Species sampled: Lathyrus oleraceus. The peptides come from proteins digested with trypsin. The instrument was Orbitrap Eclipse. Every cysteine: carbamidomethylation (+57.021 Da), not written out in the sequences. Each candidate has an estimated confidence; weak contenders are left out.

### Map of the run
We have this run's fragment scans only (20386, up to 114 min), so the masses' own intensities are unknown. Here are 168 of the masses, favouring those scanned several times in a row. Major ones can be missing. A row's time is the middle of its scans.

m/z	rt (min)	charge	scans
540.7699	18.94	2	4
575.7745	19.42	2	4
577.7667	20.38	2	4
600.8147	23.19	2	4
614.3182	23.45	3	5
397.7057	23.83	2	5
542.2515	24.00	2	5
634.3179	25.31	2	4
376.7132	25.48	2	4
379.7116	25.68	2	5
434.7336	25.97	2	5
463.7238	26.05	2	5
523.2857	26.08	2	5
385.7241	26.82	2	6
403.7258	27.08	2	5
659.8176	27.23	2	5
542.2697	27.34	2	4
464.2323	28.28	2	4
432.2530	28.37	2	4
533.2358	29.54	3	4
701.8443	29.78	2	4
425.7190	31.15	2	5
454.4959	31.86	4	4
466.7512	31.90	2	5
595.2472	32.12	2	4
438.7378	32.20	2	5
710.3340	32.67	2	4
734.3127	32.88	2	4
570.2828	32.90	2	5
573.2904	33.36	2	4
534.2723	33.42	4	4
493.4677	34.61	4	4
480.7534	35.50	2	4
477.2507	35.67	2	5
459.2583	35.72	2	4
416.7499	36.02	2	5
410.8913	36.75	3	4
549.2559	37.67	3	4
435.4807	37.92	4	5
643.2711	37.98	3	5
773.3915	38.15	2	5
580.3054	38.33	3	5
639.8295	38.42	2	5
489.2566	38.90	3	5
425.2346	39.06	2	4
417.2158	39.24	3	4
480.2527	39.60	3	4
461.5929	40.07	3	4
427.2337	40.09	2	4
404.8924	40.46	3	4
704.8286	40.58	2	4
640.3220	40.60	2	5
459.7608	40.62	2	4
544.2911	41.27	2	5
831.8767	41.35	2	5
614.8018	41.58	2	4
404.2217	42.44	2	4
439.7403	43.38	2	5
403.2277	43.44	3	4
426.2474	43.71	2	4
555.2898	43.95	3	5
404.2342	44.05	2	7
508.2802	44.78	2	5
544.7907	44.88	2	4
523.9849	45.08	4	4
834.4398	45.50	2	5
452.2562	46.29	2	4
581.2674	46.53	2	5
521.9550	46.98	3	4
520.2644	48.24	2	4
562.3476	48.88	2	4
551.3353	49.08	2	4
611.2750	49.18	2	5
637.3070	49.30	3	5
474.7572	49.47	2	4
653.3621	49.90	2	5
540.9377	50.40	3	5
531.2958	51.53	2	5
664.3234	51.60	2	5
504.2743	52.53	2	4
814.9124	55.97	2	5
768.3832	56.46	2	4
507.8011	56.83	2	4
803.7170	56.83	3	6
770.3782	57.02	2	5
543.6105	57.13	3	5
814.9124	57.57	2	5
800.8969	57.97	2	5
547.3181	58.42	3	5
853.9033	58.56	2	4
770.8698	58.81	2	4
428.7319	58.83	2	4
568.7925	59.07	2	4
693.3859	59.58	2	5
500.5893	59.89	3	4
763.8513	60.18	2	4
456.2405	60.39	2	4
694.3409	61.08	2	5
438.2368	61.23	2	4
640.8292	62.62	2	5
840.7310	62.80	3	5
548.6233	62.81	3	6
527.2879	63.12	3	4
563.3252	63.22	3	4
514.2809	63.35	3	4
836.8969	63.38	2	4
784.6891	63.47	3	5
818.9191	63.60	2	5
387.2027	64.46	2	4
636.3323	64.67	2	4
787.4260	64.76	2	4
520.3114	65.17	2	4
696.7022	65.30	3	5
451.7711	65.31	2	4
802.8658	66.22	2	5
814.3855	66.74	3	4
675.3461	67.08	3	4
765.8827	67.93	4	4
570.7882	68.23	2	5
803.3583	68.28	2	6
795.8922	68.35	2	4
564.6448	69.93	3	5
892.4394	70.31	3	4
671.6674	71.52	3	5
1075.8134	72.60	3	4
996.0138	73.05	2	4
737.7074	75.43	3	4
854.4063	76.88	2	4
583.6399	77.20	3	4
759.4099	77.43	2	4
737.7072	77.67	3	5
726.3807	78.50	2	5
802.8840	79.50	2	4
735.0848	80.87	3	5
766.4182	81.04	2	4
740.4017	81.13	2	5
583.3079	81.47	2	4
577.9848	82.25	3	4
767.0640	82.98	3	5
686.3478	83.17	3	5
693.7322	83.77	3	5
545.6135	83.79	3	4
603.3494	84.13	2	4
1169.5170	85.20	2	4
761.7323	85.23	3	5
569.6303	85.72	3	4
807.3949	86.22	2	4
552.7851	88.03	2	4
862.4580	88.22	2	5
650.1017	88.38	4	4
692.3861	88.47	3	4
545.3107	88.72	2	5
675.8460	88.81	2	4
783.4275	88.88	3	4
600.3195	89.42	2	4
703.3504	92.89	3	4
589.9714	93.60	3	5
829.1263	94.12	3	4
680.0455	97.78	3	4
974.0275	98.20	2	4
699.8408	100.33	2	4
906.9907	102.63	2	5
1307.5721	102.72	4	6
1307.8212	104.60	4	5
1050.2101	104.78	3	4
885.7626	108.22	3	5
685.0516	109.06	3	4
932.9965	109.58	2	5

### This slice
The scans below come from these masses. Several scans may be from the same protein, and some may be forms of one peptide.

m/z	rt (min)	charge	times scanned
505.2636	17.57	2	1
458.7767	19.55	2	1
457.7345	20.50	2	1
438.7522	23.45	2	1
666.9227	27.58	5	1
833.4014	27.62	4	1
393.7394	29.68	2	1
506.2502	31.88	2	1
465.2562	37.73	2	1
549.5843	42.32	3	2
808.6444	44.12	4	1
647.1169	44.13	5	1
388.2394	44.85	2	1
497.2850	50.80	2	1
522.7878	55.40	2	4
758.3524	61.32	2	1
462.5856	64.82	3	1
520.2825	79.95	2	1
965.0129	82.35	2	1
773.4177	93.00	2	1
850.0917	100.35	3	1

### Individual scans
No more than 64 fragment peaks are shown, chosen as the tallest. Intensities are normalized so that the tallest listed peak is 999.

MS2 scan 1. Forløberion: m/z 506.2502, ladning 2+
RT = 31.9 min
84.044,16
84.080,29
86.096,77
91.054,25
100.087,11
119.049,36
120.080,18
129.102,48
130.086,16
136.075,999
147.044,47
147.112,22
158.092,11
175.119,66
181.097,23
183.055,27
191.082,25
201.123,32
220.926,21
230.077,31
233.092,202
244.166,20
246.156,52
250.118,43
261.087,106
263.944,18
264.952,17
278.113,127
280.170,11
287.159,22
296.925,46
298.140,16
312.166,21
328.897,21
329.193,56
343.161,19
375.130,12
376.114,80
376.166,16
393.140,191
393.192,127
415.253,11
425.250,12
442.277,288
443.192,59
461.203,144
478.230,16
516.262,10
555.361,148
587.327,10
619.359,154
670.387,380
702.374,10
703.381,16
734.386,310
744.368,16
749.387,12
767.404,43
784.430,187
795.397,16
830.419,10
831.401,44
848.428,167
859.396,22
Leading candidate: YNDIIM(ox)AR - almost certain, 99%
Source protein: Ornithine carbamoyltransferase, chloroplastic (ARGF, Q43814)
Annotated peaks: 86.10 = immonium L/I, 136.08 = immonium Y, 158.09 = y1-NH3, 175.12 = y1, 230.08 = int(ND), 246.16 = y2, 250.12 = a2, 261.09 = b2-NH3, 278.11 = b2, 329.19 = y3-CH4SO, 343.16 = int(NDI), 375.13 = b3-H2O, 376.11 = b3-NH3, 376.17 = y3-NH3, 393.14 = b3, 393.19 = y3, 442.28 = y4-CH4SO, 555.36 = y5-CH4SO, 619.36 = y5, 670.39 = y6-CH4SO, 734.39 = y6, 784.43 = y7-CH4SO, 830.42 = y7-H2O, 831.40 = y7-NH3, 848.43 = y7

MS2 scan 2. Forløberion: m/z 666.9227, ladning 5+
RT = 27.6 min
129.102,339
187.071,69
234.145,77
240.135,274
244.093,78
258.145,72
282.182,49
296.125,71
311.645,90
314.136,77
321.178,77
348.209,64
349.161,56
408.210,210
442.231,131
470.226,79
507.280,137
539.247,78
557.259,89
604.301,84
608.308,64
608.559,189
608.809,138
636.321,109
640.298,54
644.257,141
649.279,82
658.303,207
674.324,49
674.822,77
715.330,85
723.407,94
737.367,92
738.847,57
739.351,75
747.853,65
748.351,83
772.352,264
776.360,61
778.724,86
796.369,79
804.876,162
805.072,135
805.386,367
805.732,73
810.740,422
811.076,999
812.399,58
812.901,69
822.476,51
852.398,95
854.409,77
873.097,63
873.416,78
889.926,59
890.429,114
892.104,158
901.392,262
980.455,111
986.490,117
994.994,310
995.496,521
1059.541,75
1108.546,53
Leading candidate: KEPDSTGGEPSEKPIAVNEQEKQDTEVSSSK - almost certain, 99%
Source protein: Sec-independent protein translocase protein TATA, chloroplastic (KIW84_030328, A0A9D5AZ57)
Annotated peaks: 129.10 = y1-H2O, 187.07 = int(GE), 234.15 = y2, 240.14 = b2-H2O, 244.09 = int(NE), 258.15 = b2, 282.18 = int(PIA), 296.13 = int(EPS-H2O), 314.14 = int(EPS), 321.18 = y3, 349.16 = b7-H2O(2+), 408.21 = y4, 442.23 = a4, 470.23 = b4, 507.28 = y5, 539.25 = b5-H2O, 557.26 = b5, 636.32 = y6, 640.30 = b6-H2O, 658.30 = b6, 674.32 = y12-H2O(2+), 674.82 = y12-NH3(2+), 715.33 = b7, 737.37 = y7, 738.85 = y13-H2O(2+), 739.35 = y13-H2O(2+) iso1, 747.85 = y13(2+), 748.35 = y13(2+) iso1, 772.35 = b8, 804.88 = y14(2+), 810.74 = y22(3+), 811.08 = y22(3+) iso1, 812.40 = b16(2+), 812.90 = b16(2+) iso1, 852.40 = y8, 854.41 = y15(2+), 889.93 = y16(2+), 890.43 = y16(2+) iso1, 901.39 = b9, 980.46 = y9, 986.49 = y18-NH3(2+), 994.99 = y18(2+), 995.50 = y18(2+) iso1, 1108.55 = y10

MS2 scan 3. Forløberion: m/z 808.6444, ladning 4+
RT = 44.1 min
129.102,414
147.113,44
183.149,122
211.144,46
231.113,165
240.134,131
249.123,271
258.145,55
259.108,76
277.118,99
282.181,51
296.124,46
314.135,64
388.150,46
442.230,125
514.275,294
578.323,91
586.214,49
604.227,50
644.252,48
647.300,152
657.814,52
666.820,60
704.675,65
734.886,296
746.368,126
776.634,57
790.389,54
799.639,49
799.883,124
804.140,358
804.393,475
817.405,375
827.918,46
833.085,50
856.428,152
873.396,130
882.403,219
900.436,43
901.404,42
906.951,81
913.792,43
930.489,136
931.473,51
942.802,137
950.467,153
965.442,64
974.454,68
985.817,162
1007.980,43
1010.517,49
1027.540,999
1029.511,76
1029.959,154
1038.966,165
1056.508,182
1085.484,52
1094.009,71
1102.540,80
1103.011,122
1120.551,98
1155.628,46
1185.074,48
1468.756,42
Leading candidate: EFESELKKEPDSTGGEPSEKPIAVNEQEK - almost certain, 99%
Source protein: Sec-independent protein translocase protein TATA, chloroplastic (KIW84_030328, A0A9D5AZ57)
Annotated peaks: 129.10 = y1-H2O, 147.11 = y1, 183.15 = int(PI-CO), 211.14 = int(PI), 249.12 = a2, 258.15 = y2-H2O, 259.11 = b2-H2O, 277.12 = b2, 282.18 = int(PIA), 296.12 = int(EPS-H2O), 314.14 = int(EPS), 388.15 = b3-H2O, 442.23 = int(PSEK), 514.28 = y9(2+), 578.32 = y10(2+), 604.23 = b5-H2O, 647.30 = y5, 657.81 = b11-H2O(2+), 666.82 = b11(2+), 704.68 = y20(3+), 734.89 = y13(2+), 746.37 = y6, 790.39 = y22(3+), 804.14 = prec-H2O(4+), 804.39 = prec-NH3(4+), 817.41 = y7, 827.92 = y15(2+), 833.09 = y23(3+), 856.43 = y16(2+), 873.40 = b16-H2O(2+), 882.40 = b16(2+), 900.44 = b25(3+), 906.95 = y17(2+), 913.79 = y25(3+), 930.49 = y8, 942.80 = y26(3+), 950.47 = y18(2+), 965.44 = b18-H2O(2+), 974.45 = b18(2+), 985.82 = y27(3+), 1007.98 = y19(2+), 1010.52 = y9-NH3, 1027.54 = y9, 1029.96 = b19-H2O(2+), 1038.97 = b19(2+), 1056.51 = y20(2+), 1094.01 = b20-H2O(2+), 1102.54 = b9-H2O, 1103.01 = b20(2+), 1120.55 = b9, 1155.63 = y10, 1185.07 = y22(2+), 1468.76 = y13

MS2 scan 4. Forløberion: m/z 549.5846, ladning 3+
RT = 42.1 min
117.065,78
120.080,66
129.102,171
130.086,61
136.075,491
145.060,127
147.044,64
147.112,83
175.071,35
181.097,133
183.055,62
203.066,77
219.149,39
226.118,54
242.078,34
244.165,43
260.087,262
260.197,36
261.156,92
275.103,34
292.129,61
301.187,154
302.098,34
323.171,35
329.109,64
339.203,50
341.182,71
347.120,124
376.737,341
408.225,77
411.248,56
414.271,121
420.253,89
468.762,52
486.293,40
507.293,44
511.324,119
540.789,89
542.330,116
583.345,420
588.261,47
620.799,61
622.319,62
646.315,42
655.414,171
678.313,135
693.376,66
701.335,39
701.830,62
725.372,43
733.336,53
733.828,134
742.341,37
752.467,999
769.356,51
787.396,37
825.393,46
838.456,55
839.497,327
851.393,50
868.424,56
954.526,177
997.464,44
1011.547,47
Leading candidate: not identified

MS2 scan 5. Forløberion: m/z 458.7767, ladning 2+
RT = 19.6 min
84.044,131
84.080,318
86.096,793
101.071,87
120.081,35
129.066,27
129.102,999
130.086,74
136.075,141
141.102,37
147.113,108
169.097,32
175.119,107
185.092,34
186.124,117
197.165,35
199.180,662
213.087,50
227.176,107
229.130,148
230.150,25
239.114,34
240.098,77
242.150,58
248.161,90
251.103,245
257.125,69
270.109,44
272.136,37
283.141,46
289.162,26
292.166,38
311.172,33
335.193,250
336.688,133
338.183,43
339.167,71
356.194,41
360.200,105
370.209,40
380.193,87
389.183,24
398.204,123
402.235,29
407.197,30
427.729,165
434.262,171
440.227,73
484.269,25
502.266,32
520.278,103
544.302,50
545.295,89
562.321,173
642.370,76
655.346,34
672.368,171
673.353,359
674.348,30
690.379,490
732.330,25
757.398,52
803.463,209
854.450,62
Leading candidate: LLQQVSTK - almost certain, 99%
Source protein: DUF3598 domain-containing protein (KIW84_011804, A0A9D5GVJ3)
Annotated peaks: 84.04 = immonium Q-NH3, 84.08 = immonium K-NH3, 86.10 = immonium L/I, 101.07 = immonium Q, 129.10 = y1-H2O, 130.09 = y1-NH3, 147.11 = y1, 199.18 = a2, 227.18 = b2, 229.13 = int(QQ-CO), 230.15 = y2-H2O, 242.15 = int(LQ), 248.16 = y2, 257.13 = int(QQ), 335.19 = y3, 336.69 = y6-H2O(2+), 356.19 = int(QQV), 370.21 = int(LQQ), 402.24 = y7(2+), 434.26 = y4, 545.30 = y5-NH3, 562.32 = y5, 672.37 = y6-H2O, 673.35 = y6-NH3, 690.38 = y6, 803.46 = y7
Further peaks fit a co-eluting peptide: DYKIPDGKPANR/3 at m/z 458.58, with 175.12 = y1, 289.16 = y2, 360.20 = y3, 520.28 = b4, 642.37 = y6, 757.40 = y7, 854.45 = y8

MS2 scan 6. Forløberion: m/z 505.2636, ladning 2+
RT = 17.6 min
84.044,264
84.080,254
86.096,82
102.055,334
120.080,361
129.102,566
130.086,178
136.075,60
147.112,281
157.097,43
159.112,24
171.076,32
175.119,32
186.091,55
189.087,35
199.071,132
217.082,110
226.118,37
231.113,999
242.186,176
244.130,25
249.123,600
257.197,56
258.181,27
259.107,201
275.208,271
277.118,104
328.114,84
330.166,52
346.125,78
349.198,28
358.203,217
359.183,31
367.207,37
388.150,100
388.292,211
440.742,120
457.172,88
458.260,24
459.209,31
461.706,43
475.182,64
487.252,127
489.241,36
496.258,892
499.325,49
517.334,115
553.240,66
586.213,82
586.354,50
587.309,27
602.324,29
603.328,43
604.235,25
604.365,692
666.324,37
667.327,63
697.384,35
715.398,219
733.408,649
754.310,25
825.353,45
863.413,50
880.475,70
Leading candidate: EFESELKK - almost certain, 99%
Source protein: Sec-independent protein translocase protein TATA, chloroplastic (KIW84_030328, A0A9D5AZ57)
Annotated peaks: 84.04 = immonium E-H2O, 84.08 = immonium K-NH3, 86.10 = immonium L/I, 102.06 = a1, 120.08 = immonium F, 129.10 = y1-H2O, 130.09 = y1-NH3, 147.11 = y1, 189.09 = int(ES-CO), 199.07 = int(ES-H2O), 217.08 = int(ES), 242.19 = int(LK), 249.12 = a2, 257.20 = y2-H2O, 258.18 = y2-NH3, 259.11 = b2-H2O, 275.21 = y2, 277.12 = b2, 328.11 = int(ESE-H2O), 330.17 = int(SEL), 346.13 = int(ESE), 358.20 = y6-H2O(2+), 367.21 = y6(2+), 388.15 = b3-H2O, 388.29 = y3, 440.74 = y7(2+), 458.26 = int(SELK), 459.21 = int(ESEL), 475.18 = b4-H2O, 496.26 = prec-H2O(2+), 499.33 = y4-H2O, 517.33 = y4, 586.35 = y5-H2O, 604.37 = y5, 715.40 = y6-H2O, 733.41 = y6, 863.41 = b7, 880.48 = y7

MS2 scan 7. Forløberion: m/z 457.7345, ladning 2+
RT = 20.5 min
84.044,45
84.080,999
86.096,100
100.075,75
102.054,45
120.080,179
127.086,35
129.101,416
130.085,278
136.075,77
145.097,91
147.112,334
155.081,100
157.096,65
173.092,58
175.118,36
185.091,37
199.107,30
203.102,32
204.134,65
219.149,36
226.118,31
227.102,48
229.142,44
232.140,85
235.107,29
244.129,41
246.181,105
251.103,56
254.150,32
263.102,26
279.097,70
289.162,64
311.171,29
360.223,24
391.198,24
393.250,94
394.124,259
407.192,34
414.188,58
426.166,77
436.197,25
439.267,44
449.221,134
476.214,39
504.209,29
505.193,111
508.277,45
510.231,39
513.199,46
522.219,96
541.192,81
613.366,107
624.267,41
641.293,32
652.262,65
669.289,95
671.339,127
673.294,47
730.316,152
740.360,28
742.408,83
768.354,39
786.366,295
Leading candidate: KDYDFVK - almost certain, 99%
Source protein: Chloroplast stem-loop binding protein of 41 kDa b (KIW84_030679, A0A9D4XT18)
Annotated peaks: 84.08 = immonium K-NH3, 120.08 = immonium F, 129.10 = y1-H2O, 130.09 = y1-NH3, 136.08 = immonium Y, 147.11 = y1, 226.12 = b2-H2O, 227.10 = b2-NH3, 244.13 = b2, 246.18 = y2, 393.25 = y3, 394.12 = int(DYD), 407.19 = b3, 426.17 = int(YDF), 449.22 = prec-NH3(2+), 504.21 = b4-H2O, 505.19 = b4-NH3, 508.28 = y4, 522.22 = b4, 541.19 = int(DYDF), 641.29 = a5, 652.26 = b5-NH3, 669.29 = b5, 671.34 = y5, 740.36 = a6, 768.35 = b6, 786.37 = y6

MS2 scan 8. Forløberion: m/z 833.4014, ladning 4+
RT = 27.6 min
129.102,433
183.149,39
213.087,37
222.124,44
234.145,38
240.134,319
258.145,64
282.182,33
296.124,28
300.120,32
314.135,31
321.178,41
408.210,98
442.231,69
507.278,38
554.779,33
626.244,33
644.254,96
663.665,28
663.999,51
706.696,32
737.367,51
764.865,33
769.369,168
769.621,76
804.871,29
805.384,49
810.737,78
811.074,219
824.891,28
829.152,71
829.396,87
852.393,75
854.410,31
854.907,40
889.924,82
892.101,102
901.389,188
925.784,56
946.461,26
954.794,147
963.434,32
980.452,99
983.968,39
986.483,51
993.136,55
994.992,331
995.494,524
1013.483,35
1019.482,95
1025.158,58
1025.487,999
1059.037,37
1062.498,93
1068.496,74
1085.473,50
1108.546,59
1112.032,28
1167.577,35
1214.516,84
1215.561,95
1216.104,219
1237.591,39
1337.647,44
Same neutral mass as scan 2, at another charge and at about the same time. Recurring here: scan 2's y8, y9, y10, y14(2+), y15(2+), y16(2+), y18(2+) and y22(3+).
Leading candidate: KEPDSTGGEPSEKPIAVNEQEKQDTEVSSSK - almost certain, 99%
Source protein: Sec-independent protein translocase protein TATA, chloroplastic (KIW84_030328, A0A9D5AZ57)
Annotated peaks: 129.10 = y1-H2O, 234.15 = y2, 240.13 = b2-H2O, 258.15 = b2, 282.18 = int(PIA), 296.12 = int(EPS-H2O), 300.12 = int(PDS), 314.14 = int(EPS), 321.18 = y3, 408.21 = y4, 442.23 = int(PSEK), 507.28 = y5, 554.78 = y10(2+), 663.67 = y18(3+), 664.00 = y18(3+) iso1, 737.37 = y7, 804.87 = y14(2+), 810.74 = y22(3+), 811.07 = y22(3+) iso1, 829.15 = prec-NH3(4+), 829.40 = prec-NH3(4+) iso1, 852.39 = y8, 854.41 = y15(2+), 854.91 = y15(2+) iso1, 889.92 = y16(2+), 901.39 = b9, 946.46 = y17(2+), 963.43 = y9-NH3, 980.45 = y9, 986.48 = y18-NH3(2+), 994.99 = y18(2+), 995.49 = y18(2+) iso1, 1025.16 = y29(3+), 1059.04 = y19(2+), 1085.47 = b11, 1108.55 = y10, 1112.03 = b21(2+), 1214.52 = b12, 1237.59 = y11

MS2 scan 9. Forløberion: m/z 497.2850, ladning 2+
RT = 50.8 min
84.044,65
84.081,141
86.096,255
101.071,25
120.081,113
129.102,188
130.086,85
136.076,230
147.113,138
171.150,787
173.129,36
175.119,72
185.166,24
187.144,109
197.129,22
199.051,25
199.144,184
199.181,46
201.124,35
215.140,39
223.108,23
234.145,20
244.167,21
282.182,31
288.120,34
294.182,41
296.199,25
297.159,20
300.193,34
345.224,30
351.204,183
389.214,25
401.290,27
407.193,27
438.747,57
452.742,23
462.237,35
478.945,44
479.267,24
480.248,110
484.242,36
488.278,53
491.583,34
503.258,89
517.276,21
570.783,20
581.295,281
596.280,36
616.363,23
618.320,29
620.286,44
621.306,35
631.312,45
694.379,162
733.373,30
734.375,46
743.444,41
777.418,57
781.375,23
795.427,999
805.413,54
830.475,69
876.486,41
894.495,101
Leading candidate: VVTLTEGFK - almost certain, 99%
Source protein: Mitochondrial 3'-tRNA processing endonuclease Trz2 (KIW84_020900, A0A9D4YBZ9)
Annotated peaks: 84.04 = immonium E-H2O, 84.08 = immonium K-NH3, 86.10 = immonium L/I, 120.08 = immonium F, 129.10 = y1-H2O, 130.09 = y1-NH3, 147.11 = y1, 171.15 = a2, 173.13 = int(VT-CO), 187.14 = int(TL-CO), 197.13 = int(TL-H2O), 199.14 = b2, 201.12 = int(VT), 215.14 = int(TL), 282.18 = b3-H2O, 288.12 = int(TEG), 294.18 = y2, 300.19 = b3, 351.20 = y3, 389.21 = y7-H2O(2+), 438.75 = y8-H2O(2+), 462.24 = y4-H2O, 480.25 = y4, 488.28 = prec-H2O(2+), 581.30 = y5, 694.38 = y6, 777.42 = y7-H2O, 795.43 = y7, 876.49 = y8-H2O, 894.50 = y8

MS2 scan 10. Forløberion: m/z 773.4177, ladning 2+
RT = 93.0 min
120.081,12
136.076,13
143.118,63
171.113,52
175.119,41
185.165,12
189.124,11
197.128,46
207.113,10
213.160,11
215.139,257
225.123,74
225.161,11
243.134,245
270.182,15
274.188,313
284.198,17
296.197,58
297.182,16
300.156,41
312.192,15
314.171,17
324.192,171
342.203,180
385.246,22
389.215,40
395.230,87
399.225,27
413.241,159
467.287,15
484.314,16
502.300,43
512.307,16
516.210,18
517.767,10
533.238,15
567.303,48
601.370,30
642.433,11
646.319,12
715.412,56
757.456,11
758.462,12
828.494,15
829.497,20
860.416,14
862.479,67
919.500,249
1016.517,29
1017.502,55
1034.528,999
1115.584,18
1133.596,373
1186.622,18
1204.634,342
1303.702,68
Leading candidate: ELVAVN(deam)GFNVLDVR - almost certain, 99%
Source protein: Rhodanese-like domain-containing protein 9 (KIW84_032379, A0A9D5AYL7)
Annotated peaks: 120.08 = immonium F, 143.12 = int(VA-CO), 171.11 = int(VA), 175.12 = y1, 185.17 = int(LV-CO), 213.16 = int(LV), 215.14 = a2, 225.12 = b2-H2O, 243.13 = b2, 270.18 = int(VAV), 274.19 = y2, 284.20 = int(LVA), 324.19 = b3-H2O, 342.20 = b3, 385.25 = a4, 389.22 = y3, 395.23 = b4-H2O, 413.24 = b4, 484.31 = a5, 502.30 = y4, 512.31 = b5, 517.77 = y9(2+), 567.30 = y10(2+), 601.37 = y5, 715.41 = y6, 862.48 = y7, 919.50 = y8, 1016.52 = y9-H2O, 1017.50 = y9-NH3, 1034.53 = y9, 1115.58 = y10-H2O, 1133.60 = y10, 1186.62 = y11-H2O, 1204.63 = y11, 1303.70 = y12

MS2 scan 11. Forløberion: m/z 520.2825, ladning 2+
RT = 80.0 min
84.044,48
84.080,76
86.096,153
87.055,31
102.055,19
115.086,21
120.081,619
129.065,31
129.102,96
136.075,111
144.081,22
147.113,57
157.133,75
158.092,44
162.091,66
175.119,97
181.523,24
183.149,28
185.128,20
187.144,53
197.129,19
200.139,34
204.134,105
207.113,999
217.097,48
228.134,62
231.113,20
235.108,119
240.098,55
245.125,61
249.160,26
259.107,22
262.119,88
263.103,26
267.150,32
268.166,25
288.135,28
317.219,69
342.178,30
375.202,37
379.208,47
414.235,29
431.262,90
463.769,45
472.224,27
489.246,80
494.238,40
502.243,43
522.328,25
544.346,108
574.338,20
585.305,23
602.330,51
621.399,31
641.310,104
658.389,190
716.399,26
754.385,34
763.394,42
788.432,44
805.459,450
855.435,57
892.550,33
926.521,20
Leading candidate: SFFNLNIGK - almost certain, 99%
Source protein: DUF3598 domain-containing protein (KIW84_011804, A0A9D5GVJ3)
Annotated peaks: 84.08 = immonium K-NH3, 86.10 = immonium L/I, 87.06 = immonium N, 120.08 = immonium F, 129.10 = y1-H2O, 147.11 = y1, 200.14 = int(NL-CO), 204.13 = y2, 207.11 = a2, 217.10 = b2-H2O, 228.13 = int(NL), 235.11 = b2, 262.12 = int(FN), 317.22 = y3, 342.18 = int(NLN), 375.20 = int(FNL), 414.24 = y4-NH3, 431.26 = y4, 489.25 = int(FNLN), 544.35 = y5, 658.39 = y6, 788.43 = y7-NH3, 805.46 = y7

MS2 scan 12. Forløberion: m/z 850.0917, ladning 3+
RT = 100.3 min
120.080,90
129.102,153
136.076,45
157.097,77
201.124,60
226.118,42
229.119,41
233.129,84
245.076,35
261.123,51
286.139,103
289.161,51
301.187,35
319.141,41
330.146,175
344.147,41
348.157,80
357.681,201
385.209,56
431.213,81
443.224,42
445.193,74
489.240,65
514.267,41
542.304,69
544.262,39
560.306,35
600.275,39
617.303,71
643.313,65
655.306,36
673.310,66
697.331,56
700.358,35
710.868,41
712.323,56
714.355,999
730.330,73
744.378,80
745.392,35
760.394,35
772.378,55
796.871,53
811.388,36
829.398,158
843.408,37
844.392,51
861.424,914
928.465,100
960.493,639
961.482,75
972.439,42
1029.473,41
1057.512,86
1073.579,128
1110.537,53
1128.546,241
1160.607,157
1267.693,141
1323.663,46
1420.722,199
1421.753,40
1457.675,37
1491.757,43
Leading candidate: GVEVTDEVVEAPYSIVFPQAENR - almost certain, 99%
Source protein: Ornithine carbamoyltransferase, chloroplastic (ARGF, Q43814)
Annotated peaks: 120.08 = immonium F, 129.10 = a2, 136.08 = immonium Y, 157.10 = b2, 201.12 = int(VT), 226.12 = int(PQ), 229.12 = int(VE), 233.13 = int(PY-CO), 245.08 = int(DE), 261.12 = int(PY), 286.14 = b3, 289.16 = y2, 330.15 = int(PYS-H2O), 344.15 = int(DEV), 348.16 = int(PYS), 357.68 = y6(2+), 385.21 = b4, 431.21 = y7(2+), 445.19 = int(EVTD), 489.24 = y4, 560.31 = int(PYSIV), 600.28 = y5-NH3, 617.30 = y5, 697.33 = y6-NH3, 710.87 = y12(2+), 712.32 = b7-H2O, 714.36 = y6, 730.33 = b7, 811.39 = b8-H2O, 829.40 = b8, 843.41 = y7-H2O, 844.39 = y7-NH3, 861.42 = y7, 928.47 = b9, 960.49 = y8, 1057.51 = b10, 1073.58 = y9, 1110.54 = b11-H2O, 1128.55 = b11, 1160.61 = y10, 1323.66 = y11, 1420.72 = y12, 1457.68 = b14-H2O, 1491.76 = y13

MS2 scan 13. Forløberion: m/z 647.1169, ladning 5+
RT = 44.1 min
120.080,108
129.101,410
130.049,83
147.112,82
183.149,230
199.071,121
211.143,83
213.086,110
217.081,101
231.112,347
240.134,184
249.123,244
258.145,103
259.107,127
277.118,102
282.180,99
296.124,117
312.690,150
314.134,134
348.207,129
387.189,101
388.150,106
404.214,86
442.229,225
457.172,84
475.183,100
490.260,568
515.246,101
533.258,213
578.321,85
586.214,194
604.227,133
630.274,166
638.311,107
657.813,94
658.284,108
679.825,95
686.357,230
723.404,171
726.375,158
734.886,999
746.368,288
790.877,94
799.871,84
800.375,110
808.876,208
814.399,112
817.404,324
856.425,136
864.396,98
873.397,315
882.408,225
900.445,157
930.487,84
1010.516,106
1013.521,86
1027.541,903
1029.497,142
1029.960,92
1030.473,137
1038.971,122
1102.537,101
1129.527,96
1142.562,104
Same neutral mass as scan 3, at another charge and at about the same time. The peaks in common include that scan's y1, y6, y7, y8, y9, y10(2+), y13(2+) and y16(2+).
Leading candidate: EFESELKKEPDSTGGEPSEKPIAVNEQEK - highly likely, 90%
Source protein: Sec-independent protein translocase protein TATA, chloroplastic (KIW84_030328, A0A9D5AZ57)
Annotated peaks: 120.08 = immonium F, 129.10 = y1-H2O, 147.11 = y1, 183.15 = int(PI-CO), 199.07 = int(ES-H2O), 211.14 = int(PI), 213.09 = int(PD), 217.08 = int(ES), 249.12 = a2, 258.15 = y2-H2O, 259.11 = b2-H2O, 277.12 = b2, 282.18 = int(PIA), 296.12 = int(EPS-H2O), 314.13 = int(EPS), 387.19 = y3-NH3, 388.15 = b3-H2O, 404.21 = y3, 442.23 = int(PSEK), 475.18 = b4-H2O, 490.26 = y13(3+), 515.25 = y4-H2O, 533.26 = y4, 578.32 = y10(2+), 604.23 = b5-H2O, 630.27 = y5-NH3, 657.81 = b11-H2O(2+), 686.36 = y12(2+), 726.38 = y13-NH3(2+), 734.89 = y13(2+), 746.37 = y6, 800.38 = y7-NH3, 808.88 = b15-H2O(2+), 817.40 = y7, 856.43 = y16(2+), 873.40 = b16-H2O(2+), 882.41 = b16(2+), 900.45 = b25(3+), 930.49 = y8, 1010.52 = y9-NH3, 1027.54 = y9, 1029.96 = b19-H2O(2+), 1038.97 = b19(2+), 1102.54 = b9-H2O

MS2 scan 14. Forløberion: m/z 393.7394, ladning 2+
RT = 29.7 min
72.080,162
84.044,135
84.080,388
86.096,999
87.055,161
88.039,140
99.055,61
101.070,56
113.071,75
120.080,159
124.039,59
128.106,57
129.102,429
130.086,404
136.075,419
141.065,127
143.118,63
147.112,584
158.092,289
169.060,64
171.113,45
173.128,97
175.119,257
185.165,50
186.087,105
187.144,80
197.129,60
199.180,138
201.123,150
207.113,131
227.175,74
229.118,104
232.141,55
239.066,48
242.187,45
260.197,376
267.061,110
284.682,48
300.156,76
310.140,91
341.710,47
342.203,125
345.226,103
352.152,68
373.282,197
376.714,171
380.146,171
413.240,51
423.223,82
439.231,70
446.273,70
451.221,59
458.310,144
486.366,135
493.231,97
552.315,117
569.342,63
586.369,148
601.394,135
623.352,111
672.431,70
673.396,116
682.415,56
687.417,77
Leading candidate: NADIIIK - almost certain, 98%
Source protein: Phosphoribulokinase/uridine kinase domain-containing protein (KIW84_032114, A0A9D4XU28)
Annotated peaks: 84.08 = immonium K-NH3, 86.10 = immonium L/I, 87.06 = a1, 88.04 = immonium D, 129.10 = y1-H2O, 130.09 = y1-NH3, 147.11 = y1, 158.09 = a2, 169.06 = b2-NH3, 186.09 = b2, 242.19 = y2-H2O, 260.20 = y2, 300.16 = int(ADI), 342.20 = int(DII), 373.28 = y3, 413.24 = int(ADII), 486.37 = y4, 601.39 = y5, 672.43 = y6

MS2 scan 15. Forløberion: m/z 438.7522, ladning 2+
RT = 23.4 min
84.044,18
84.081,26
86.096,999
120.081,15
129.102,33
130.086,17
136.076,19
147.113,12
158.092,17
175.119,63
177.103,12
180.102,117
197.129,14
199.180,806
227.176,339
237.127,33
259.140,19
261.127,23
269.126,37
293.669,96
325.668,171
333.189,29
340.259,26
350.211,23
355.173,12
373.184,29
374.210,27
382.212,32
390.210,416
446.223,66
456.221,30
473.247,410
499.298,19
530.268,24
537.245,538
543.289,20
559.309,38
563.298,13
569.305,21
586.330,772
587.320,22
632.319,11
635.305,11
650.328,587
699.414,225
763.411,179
Leading candidate: ILIM(ox)GGTR - almost certain, 99%
Source protein: Chloroplast stem-loop binding protein of 41 kDa b (KIW84_030679, A0A9D4XT18)
Annotated peaks: 86.10 = immonium L/I, 158.09 = y1-NH3, 175.12 = y1, 199.18 = a2, 227.18 = b2, 237.13 = y5-CH4SO(2+), 259.14 = y2-NH3, 261.13 = int(IM(ox)), 269.13 = y5(2+), 293.67 = y6-CH4SO(2+), 325.67 = y6(2+), 333.19 = y3, 340.26 = b3, 350.21 = y7-CH4SO(2+), 373.18 = y4-NH3, 374.21 = int(LIM(ox)), 382.21 = y7(2+), 390.21 = y4, 473.25 = y5-CH4SO, 537.25 = y5, 586.33 = y6-CH4SO, 632.32 = y6-H2O, 650.33 = y6, 699.41 = y7-CH4SO, 763.41 = y7

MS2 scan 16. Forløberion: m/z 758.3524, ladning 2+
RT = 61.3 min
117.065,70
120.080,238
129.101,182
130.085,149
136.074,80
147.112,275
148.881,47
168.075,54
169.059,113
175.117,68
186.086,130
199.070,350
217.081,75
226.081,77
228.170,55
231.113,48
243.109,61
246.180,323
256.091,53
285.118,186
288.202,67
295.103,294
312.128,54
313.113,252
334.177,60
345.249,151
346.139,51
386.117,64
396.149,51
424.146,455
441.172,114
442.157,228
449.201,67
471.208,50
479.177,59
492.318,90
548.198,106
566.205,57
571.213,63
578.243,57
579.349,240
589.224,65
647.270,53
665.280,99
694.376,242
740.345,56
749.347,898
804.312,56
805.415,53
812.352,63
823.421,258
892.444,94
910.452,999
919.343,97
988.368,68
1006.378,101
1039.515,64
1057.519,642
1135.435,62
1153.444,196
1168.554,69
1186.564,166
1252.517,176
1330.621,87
Leading candidate: QGGSEFSEDSFVVK - almost certain, 99%
Source protein: Beta-galactosidase (KIW84_030866, A0A9D4XTJ1)
Annotated peaks: 120.08 = immonium F, 129.10 = y1-H2O, 130.09 = y1-NH3, 147.11 = y1, 168.08 = b2-H2O, 169.06 = b2-NH3, 186.09 = b2, 199.07 = int(SE-H2O), 217.08 = int(SE), 226.08 = b3-NH3, 228.17 = y2-H2O, 243.11 = b3, 246.18 = y2, 312.13 = b4-H2O, 313.11 = b4-NH3, 334.18 = int(SFV), 345.25 = y3, 441.17 = b5-H2O, 442.16 = b5-NH3, 449.20 = int(DSFV), 479.18 = int(FSED), 492.32 = y4, 579.35 = y5, 589.22 = b6-NH3, 694.38 = y6, 749.35 = prec-H2O(2+), 804.31 = b8-H2O, 805.42 = y7-H2O, 823.42 = y7, 892.44 = y8-H2O, 910.45 = y8, 919.34 = b9-H2O, 1006.38 = b10-H2O, 1039.52 = y9-H2O, 1057.52 = y9, 1153.44 = b11-H2O, 1168.55 = y10-H2O, 1186.56 = y10, 1252.52 = b12-H2O, 1330.62 = y12

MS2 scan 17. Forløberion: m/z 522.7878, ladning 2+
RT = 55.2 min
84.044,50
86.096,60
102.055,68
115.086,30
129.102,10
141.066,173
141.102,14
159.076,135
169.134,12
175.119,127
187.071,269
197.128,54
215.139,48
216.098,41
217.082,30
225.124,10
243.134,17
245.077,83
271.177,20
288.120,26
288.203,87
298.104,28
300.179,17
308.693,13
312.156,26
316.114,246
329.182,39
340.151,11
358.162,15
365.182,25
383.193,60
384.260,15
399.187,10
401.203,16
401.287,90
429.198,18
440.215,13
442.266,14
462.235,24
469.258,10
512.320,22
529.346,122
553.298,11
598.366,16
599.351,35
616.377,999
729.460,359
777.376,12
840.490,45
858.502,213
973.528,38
Leading candidate: ADEISQIIR - almost certain, 99%
Source protein: ATP synthase subunit alpha, chloroplastic (atpA, P08215)
Annotated peaks: 84.04 = immonium E-H2O, 86.10 = immonium L/I, 102.06 = immonium E, 159.08 = a2, 175.12 = y1, 187.07 = b2, 215.14 = int(EI-CO), 216.10 = int(SQ), 217.08 = int(DE-CO), 225.12 = int(EI-H2O), 243.13 = int(EI), 245.08 = int(DE), 271.18 = y2-NH3, 288.12 = a3, 288.20 = y2, 298.10 = b3-H2O, 300.18 = y5-NH3(2+), 308.69 = y5(2+), 316.11 = b3, 329.18 = int(ISQ), 340.15 = int(DEI-H2O), 358.16 = int(DEI), 384.26 = y3-NH3, 401.20 = a4, 401.29 = y3, 429.20 = b4, 442.27 = int(ISQI), 512.32 = y4-NH3, 529.35 = y4, 598.37 = y5-H2O, 599.35 = y5-NH3, 616.38 = y5, 729.46 = y6, 840.49 = y7-H2O, 858.50 = y7, 973.53 = y8

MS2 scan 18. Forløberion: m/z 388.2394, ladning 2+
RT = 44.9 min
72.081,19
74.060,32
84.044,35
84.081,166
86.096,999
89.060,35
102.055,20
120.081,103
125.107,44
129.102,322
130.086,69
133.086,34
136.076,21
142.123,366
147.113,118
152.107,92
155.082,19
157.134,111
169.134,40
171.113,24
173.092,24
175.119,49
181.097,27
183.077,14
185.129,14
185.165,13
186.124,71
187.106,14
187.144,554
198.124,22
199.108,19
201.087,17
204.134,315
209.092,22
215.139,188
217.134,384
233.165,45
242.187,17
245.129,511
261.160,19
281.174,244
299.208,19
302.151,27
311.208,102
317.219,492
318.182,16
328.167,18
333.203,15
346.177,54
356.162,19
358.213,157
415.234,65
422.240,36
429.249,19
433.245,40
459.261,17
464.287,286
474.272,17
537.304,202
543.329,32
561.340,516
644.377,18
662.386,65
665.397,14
Leading candidate: ITPFLGK - almost certain, 98%
Source protein: DUF3598 domain-containing protein (KIW84_011804, A0A9D5GVJ3)
Annotated peaks: 74.06 = immonium T, 84.08 = immonium K-NH3, 86.10 = immonium L/I, 120.08 = immonium F, 129.10 = y1-H2O, 130.09 = y1-NH3, 147.11 = y1, 171.11 = int(LG), 181.10 = int(TP-H2O), 186.12 = y2-H2O, 187.11 = y2-NH3, 187.14 = a2, 199.11 = int(TP), 204.13 = y2, 215.14 = b2, 217.13 = int(PF-CO), 233.17 = int(FL-CO), 245.13 = int(PF), 261.16 = int(FL), 281.17 = y5(2+), 299.21 = y3-H2O, 317.22 = y3, 318.18 = int(FLG), 328.17 = int(TPF-H2O), 346.18 = int(TPF), 358.21 = int(PFL), 415.23 = int(PFLG), 459.26 = b4, 464.29 = y4, 561.34 = y5, 644.38 = y6-H2O, 662.39 = y6

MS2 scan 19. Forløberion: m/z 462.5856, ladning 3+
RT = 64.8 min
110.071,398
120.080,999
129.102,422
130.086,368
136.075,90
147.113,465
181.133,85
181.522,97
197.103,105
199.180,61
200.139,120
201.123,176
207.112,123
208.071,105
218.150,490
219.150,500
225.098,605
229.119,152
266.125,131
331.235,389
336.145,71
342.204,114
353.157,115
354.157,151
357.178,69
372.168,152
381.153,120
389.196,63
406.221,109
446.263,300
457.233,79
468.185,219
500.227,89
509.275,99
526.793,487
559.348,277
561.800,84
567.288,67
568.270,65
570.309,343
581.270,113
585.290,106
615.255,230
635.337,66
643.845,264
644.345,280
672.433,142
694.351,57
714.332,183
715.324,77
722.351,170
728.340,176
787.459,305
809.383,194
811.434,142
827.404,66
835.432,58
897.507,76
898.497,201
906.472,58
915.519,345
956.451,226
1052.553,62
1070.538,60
Leading candidate: VFSHQDILDLAK - almost certain, 99%
Source protein: Ornithine carbamoyltransferase, chloroplastic (ARGF, Q43814)
Annotated peaks: 110.07 = immonium H, 120.08 = immonium F, 129.10 = y1-H2O, 130.09 = y1-NH3, 147.11 = y1, 197.10 = int(SH-CO), 200.14 = y2-H2O, 201.12 = y2-NH3, 218.15 = y2, 219.15 = a2, 225.10 = int(SH), 229.12 = int(DI), 266.13 = int(HQ), 331.24 = y3, 342.20 = int(DIL), 353.16 = int(SHQ), 354.16 = int(FSH-H2O), 357.18 = int(QDI), 372.17 = int(FSH), 381.15 = int(HQD), 446.26 = y4, 457.23 = int(DILD), 468.19 = int(SHQD), 500.23 = int(FSHQ), 526.79 = y9(2+), 559.35 = y5, 561.80 = y10-NH3(2+), 570.31 = y10(2+), 635.34 = y11-NH3(2+), 643.85 = y11(2+), 644.35 = y11(2+) iso1, 672.43 = y6, 714.33 = b6, 787.46 = y7, 827.40 = b7, 897.51 = y8-H2O, 898.50 = y8-NH3, 915.52 = y8

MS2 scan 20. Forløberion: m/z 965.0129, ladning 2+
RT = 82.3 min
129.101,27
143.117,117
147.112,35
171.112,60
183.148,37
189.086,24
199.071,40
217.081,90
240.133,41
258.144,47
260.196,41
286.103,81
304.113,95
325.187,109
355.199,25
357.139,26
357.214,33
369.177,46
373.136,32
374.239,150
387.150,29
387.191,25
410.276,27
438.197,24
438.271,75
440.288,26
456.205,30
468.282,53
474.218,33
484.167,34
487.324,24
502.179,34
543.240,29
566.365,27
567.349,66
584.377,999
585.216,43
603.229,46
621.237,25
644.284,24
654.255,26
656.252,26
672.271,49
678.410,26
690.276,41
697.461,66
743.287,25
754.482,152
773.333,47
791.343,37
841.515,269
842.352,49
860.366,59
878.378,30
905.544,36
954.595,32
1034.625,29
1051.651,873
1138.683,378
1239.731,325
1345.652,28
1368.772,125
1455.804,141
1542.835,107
Leading candidate: AVSESSETSPISGLPINLK - almost certain, 99%
Source protein: Enoyl-[acyl-carrier-protein] reductase [NADH], chloroplastic (KIW84_074015, A0A9D4VSL7)
Annotated peaks: 129.10 = y1-H2O, 143.12 = a2, 147.11 = y1, 171.11 = b2, 189.09 = int(TS), 199.07 = int(SE-H2O), 217.08 = int(SE), 240.13 = b3-H2O, 258.14 = b3, 260.20 = y2, 286.10 = int(SES-H2O), 304.11 = int(SES), 325.19 = int(PIN), 355.20 = int(PISG), 357.21 = y3-NH3, 369.18 = b4-H2O, 374.24 = y3, 387.19 = b4, 438.27 = int(LPIN), 456.21 = b5-H2O, 468.28 = int(PISGL), 474.22 = b5, 487.32 = y4, 543.24 = b6-H2O, 567.35 = y5-NH3, 584.38 = y5, 697.46 = y6, 754.48 = y7, 773.33 = b8-H2O, 791.34 = b8, 841.52 = y8, 860.37 = b9-H2O, 878.38 = b9, 954.60 = y9, 1034.63 = y10-NH3, 1051.65 = y10, 1138.68 = y11, 1239.73 = y12, 1345.65 = b14, 1368.77 = y13, 1455.80 = y14, 1542.84 = y15

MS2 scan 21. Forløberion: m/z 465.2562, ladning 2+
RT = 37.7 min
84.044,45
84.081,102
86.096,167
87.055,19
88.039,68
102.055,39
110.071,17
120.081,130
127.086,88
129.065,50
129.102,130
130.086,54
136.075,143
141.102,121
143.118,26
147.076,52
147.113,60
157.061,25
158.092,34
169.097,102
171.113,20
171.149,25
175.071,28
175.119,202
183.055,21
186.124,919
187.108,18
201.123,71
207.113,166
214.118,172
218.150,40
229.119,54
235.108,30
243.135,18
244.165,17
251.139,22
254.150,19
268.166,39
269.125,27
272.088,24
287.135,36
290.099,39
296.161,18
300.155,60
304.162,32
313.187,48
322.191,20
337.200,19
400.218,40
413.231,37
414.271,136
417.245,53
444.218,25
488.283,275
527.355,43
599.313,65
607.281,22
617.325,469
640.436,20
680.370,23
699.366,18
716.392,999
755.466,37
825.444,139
Leading candidate: NVVEALER - almost certain, 99%
Source protein: Uncharacterized protein (KIW84_053867, A0A9D4WU43)
Annotated peaks: 84.04 = immonium E-H2O, 86.10 = immonium L/I, 87.06 = a1, 102.06 = immonium E, 158.09 = y1-NH3, 175.12 = y1, 186.12 = a2, 201.12 = int(VE-CO), 214.12 = b2, 229.12 = int(VE), 243.14 = int(LE), 287.14 = y2-NH3, 296.16 = b3-NH3, 300.16 = int(VEA), 304.16 = y2, 313.19 = b3, 400.22 = y3-NH3, 417.25 = y3, 488.28 = y4, 599.31 = y5-H2O, 617.33 = y5, 699.37 = y6-NH3, 716.39 = y6

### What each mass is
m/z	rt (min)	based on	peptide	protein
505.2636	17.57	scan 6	EFESELKK	Sec-independent protein translocase protein TATA, chloroplastic (A0A9D5AZ57)
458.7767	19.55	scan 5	LLQQVSTK	DUF3598 domain-containing protein (A0A9D5GVJ3)
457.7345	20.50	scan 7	KDYDFVK	Chloroplast stem-loop binding protein of 41 kDa b (A0A9D4XT18)
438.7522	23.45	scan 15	ILIM(ox)GGTR	Chloroplast stem-loop binding protein of 41 kDa b (A0A9D4XT18)
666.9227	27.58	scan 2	KEPDSTGGEPSEKPIAVNEQEKQDTEVSSSK	Sec-independent protein translocase protein TATA, chloroplastic (A0A9D5AZ57)
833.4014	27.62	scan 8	KEPDSTGGEPSEKPIAVNEQEKQDTEVSSSK	Sec-independent protein translocase protein TATA, chloroplastic (A0A9D5AZ57)
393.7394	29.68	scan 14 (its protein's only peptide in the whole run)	NADIIIK	Phosphoribulokinase/uridine kinase domain-containing protein (A0A9D4XU28) (rests on one peptide)
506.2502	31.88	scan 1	YNDIIM(ox)AR	ARGF
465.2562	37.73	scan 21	NVVEALER	Uncharacterized protein (A0A9D4WU43)
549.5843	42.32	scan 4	not assigned	-
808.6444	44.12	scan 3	EFESELKKEPDSTGGEPSEKPIAVNEQEK	Sec-independent protein translocase protein TATA, chloroplastic (A0A9D5AZ57)
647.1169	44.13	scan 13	EFESELKKEPDSTGGEPSEKPIAVNEQEK	Sec-independent protein translocase protein TATA, chloroplastic (A0A9D5AZ57)
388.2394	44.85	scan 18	ITPFLGK	DUF3598 domain-containing protein (A0A9D5GVJ3)
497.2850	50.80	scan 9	VVTLTEGFK	Mitochondrial 3'-tRNA processing endonuclease Trz2 (A0A9D4YBZ9)
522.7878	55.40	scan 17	ADEISQIIR	atpA
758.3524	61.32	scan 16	QGGSEFSEDSFVVK	Beta-galactosidase (A0A9D4XTJ1)
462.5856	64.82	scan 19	VFSHQDILDLAK	ARGF
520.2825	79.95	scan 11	SFFNLNIGK	DUF3598 domain-containing protein (A0A9D5GVJ3)
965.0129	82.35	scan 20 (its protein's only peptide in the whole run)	AVSESSETSPISGLPINLK	Enoyl-[acyl-carrier-protein] reductase [NADH], chloroplastic (A0A9D4VSL7) (rests on one peptide)
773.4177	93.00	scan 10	ELVAVN(deam)GFNVLDVR	Rhodanese-like domain-containing protein 9 (A0A9D5AYL7)
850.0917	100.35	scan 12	GVEVTDEVVEAPYSIVFPQAENR	ARGF

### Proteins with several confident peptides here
- Scans 1, 12 and 19: 3 peptides of Ornithine carbamoyltransferase, chloroplastic (ARGF, Q43814). These scans cover residues 167-186 and 339-361 of its 375 residues.
- Scans 2, 3, 6, 8 and 13: 3 peptides of Sec-independent protein translocase protein TATA, chloroplastic (KIW84_030328, A0A9D5AZ57). These scans cover residues 106-143 of its 146 residues.
- Scans 5, 11 and 18: 3 peptides of DUF3598 domain-containing protein (KIW84_011804, A0A9D5GVJ3). These scans cover residues 71-79, 93-100 and 262-268 of its 400 residues.
- Scans 7 and 15: 2 peptides of Chloroplast stem-loop binding protein of 41 kDa b (KIW84_030679, A0A9D4XT18). These scans cover residues 56-63 and 117-123 of its 533 residues.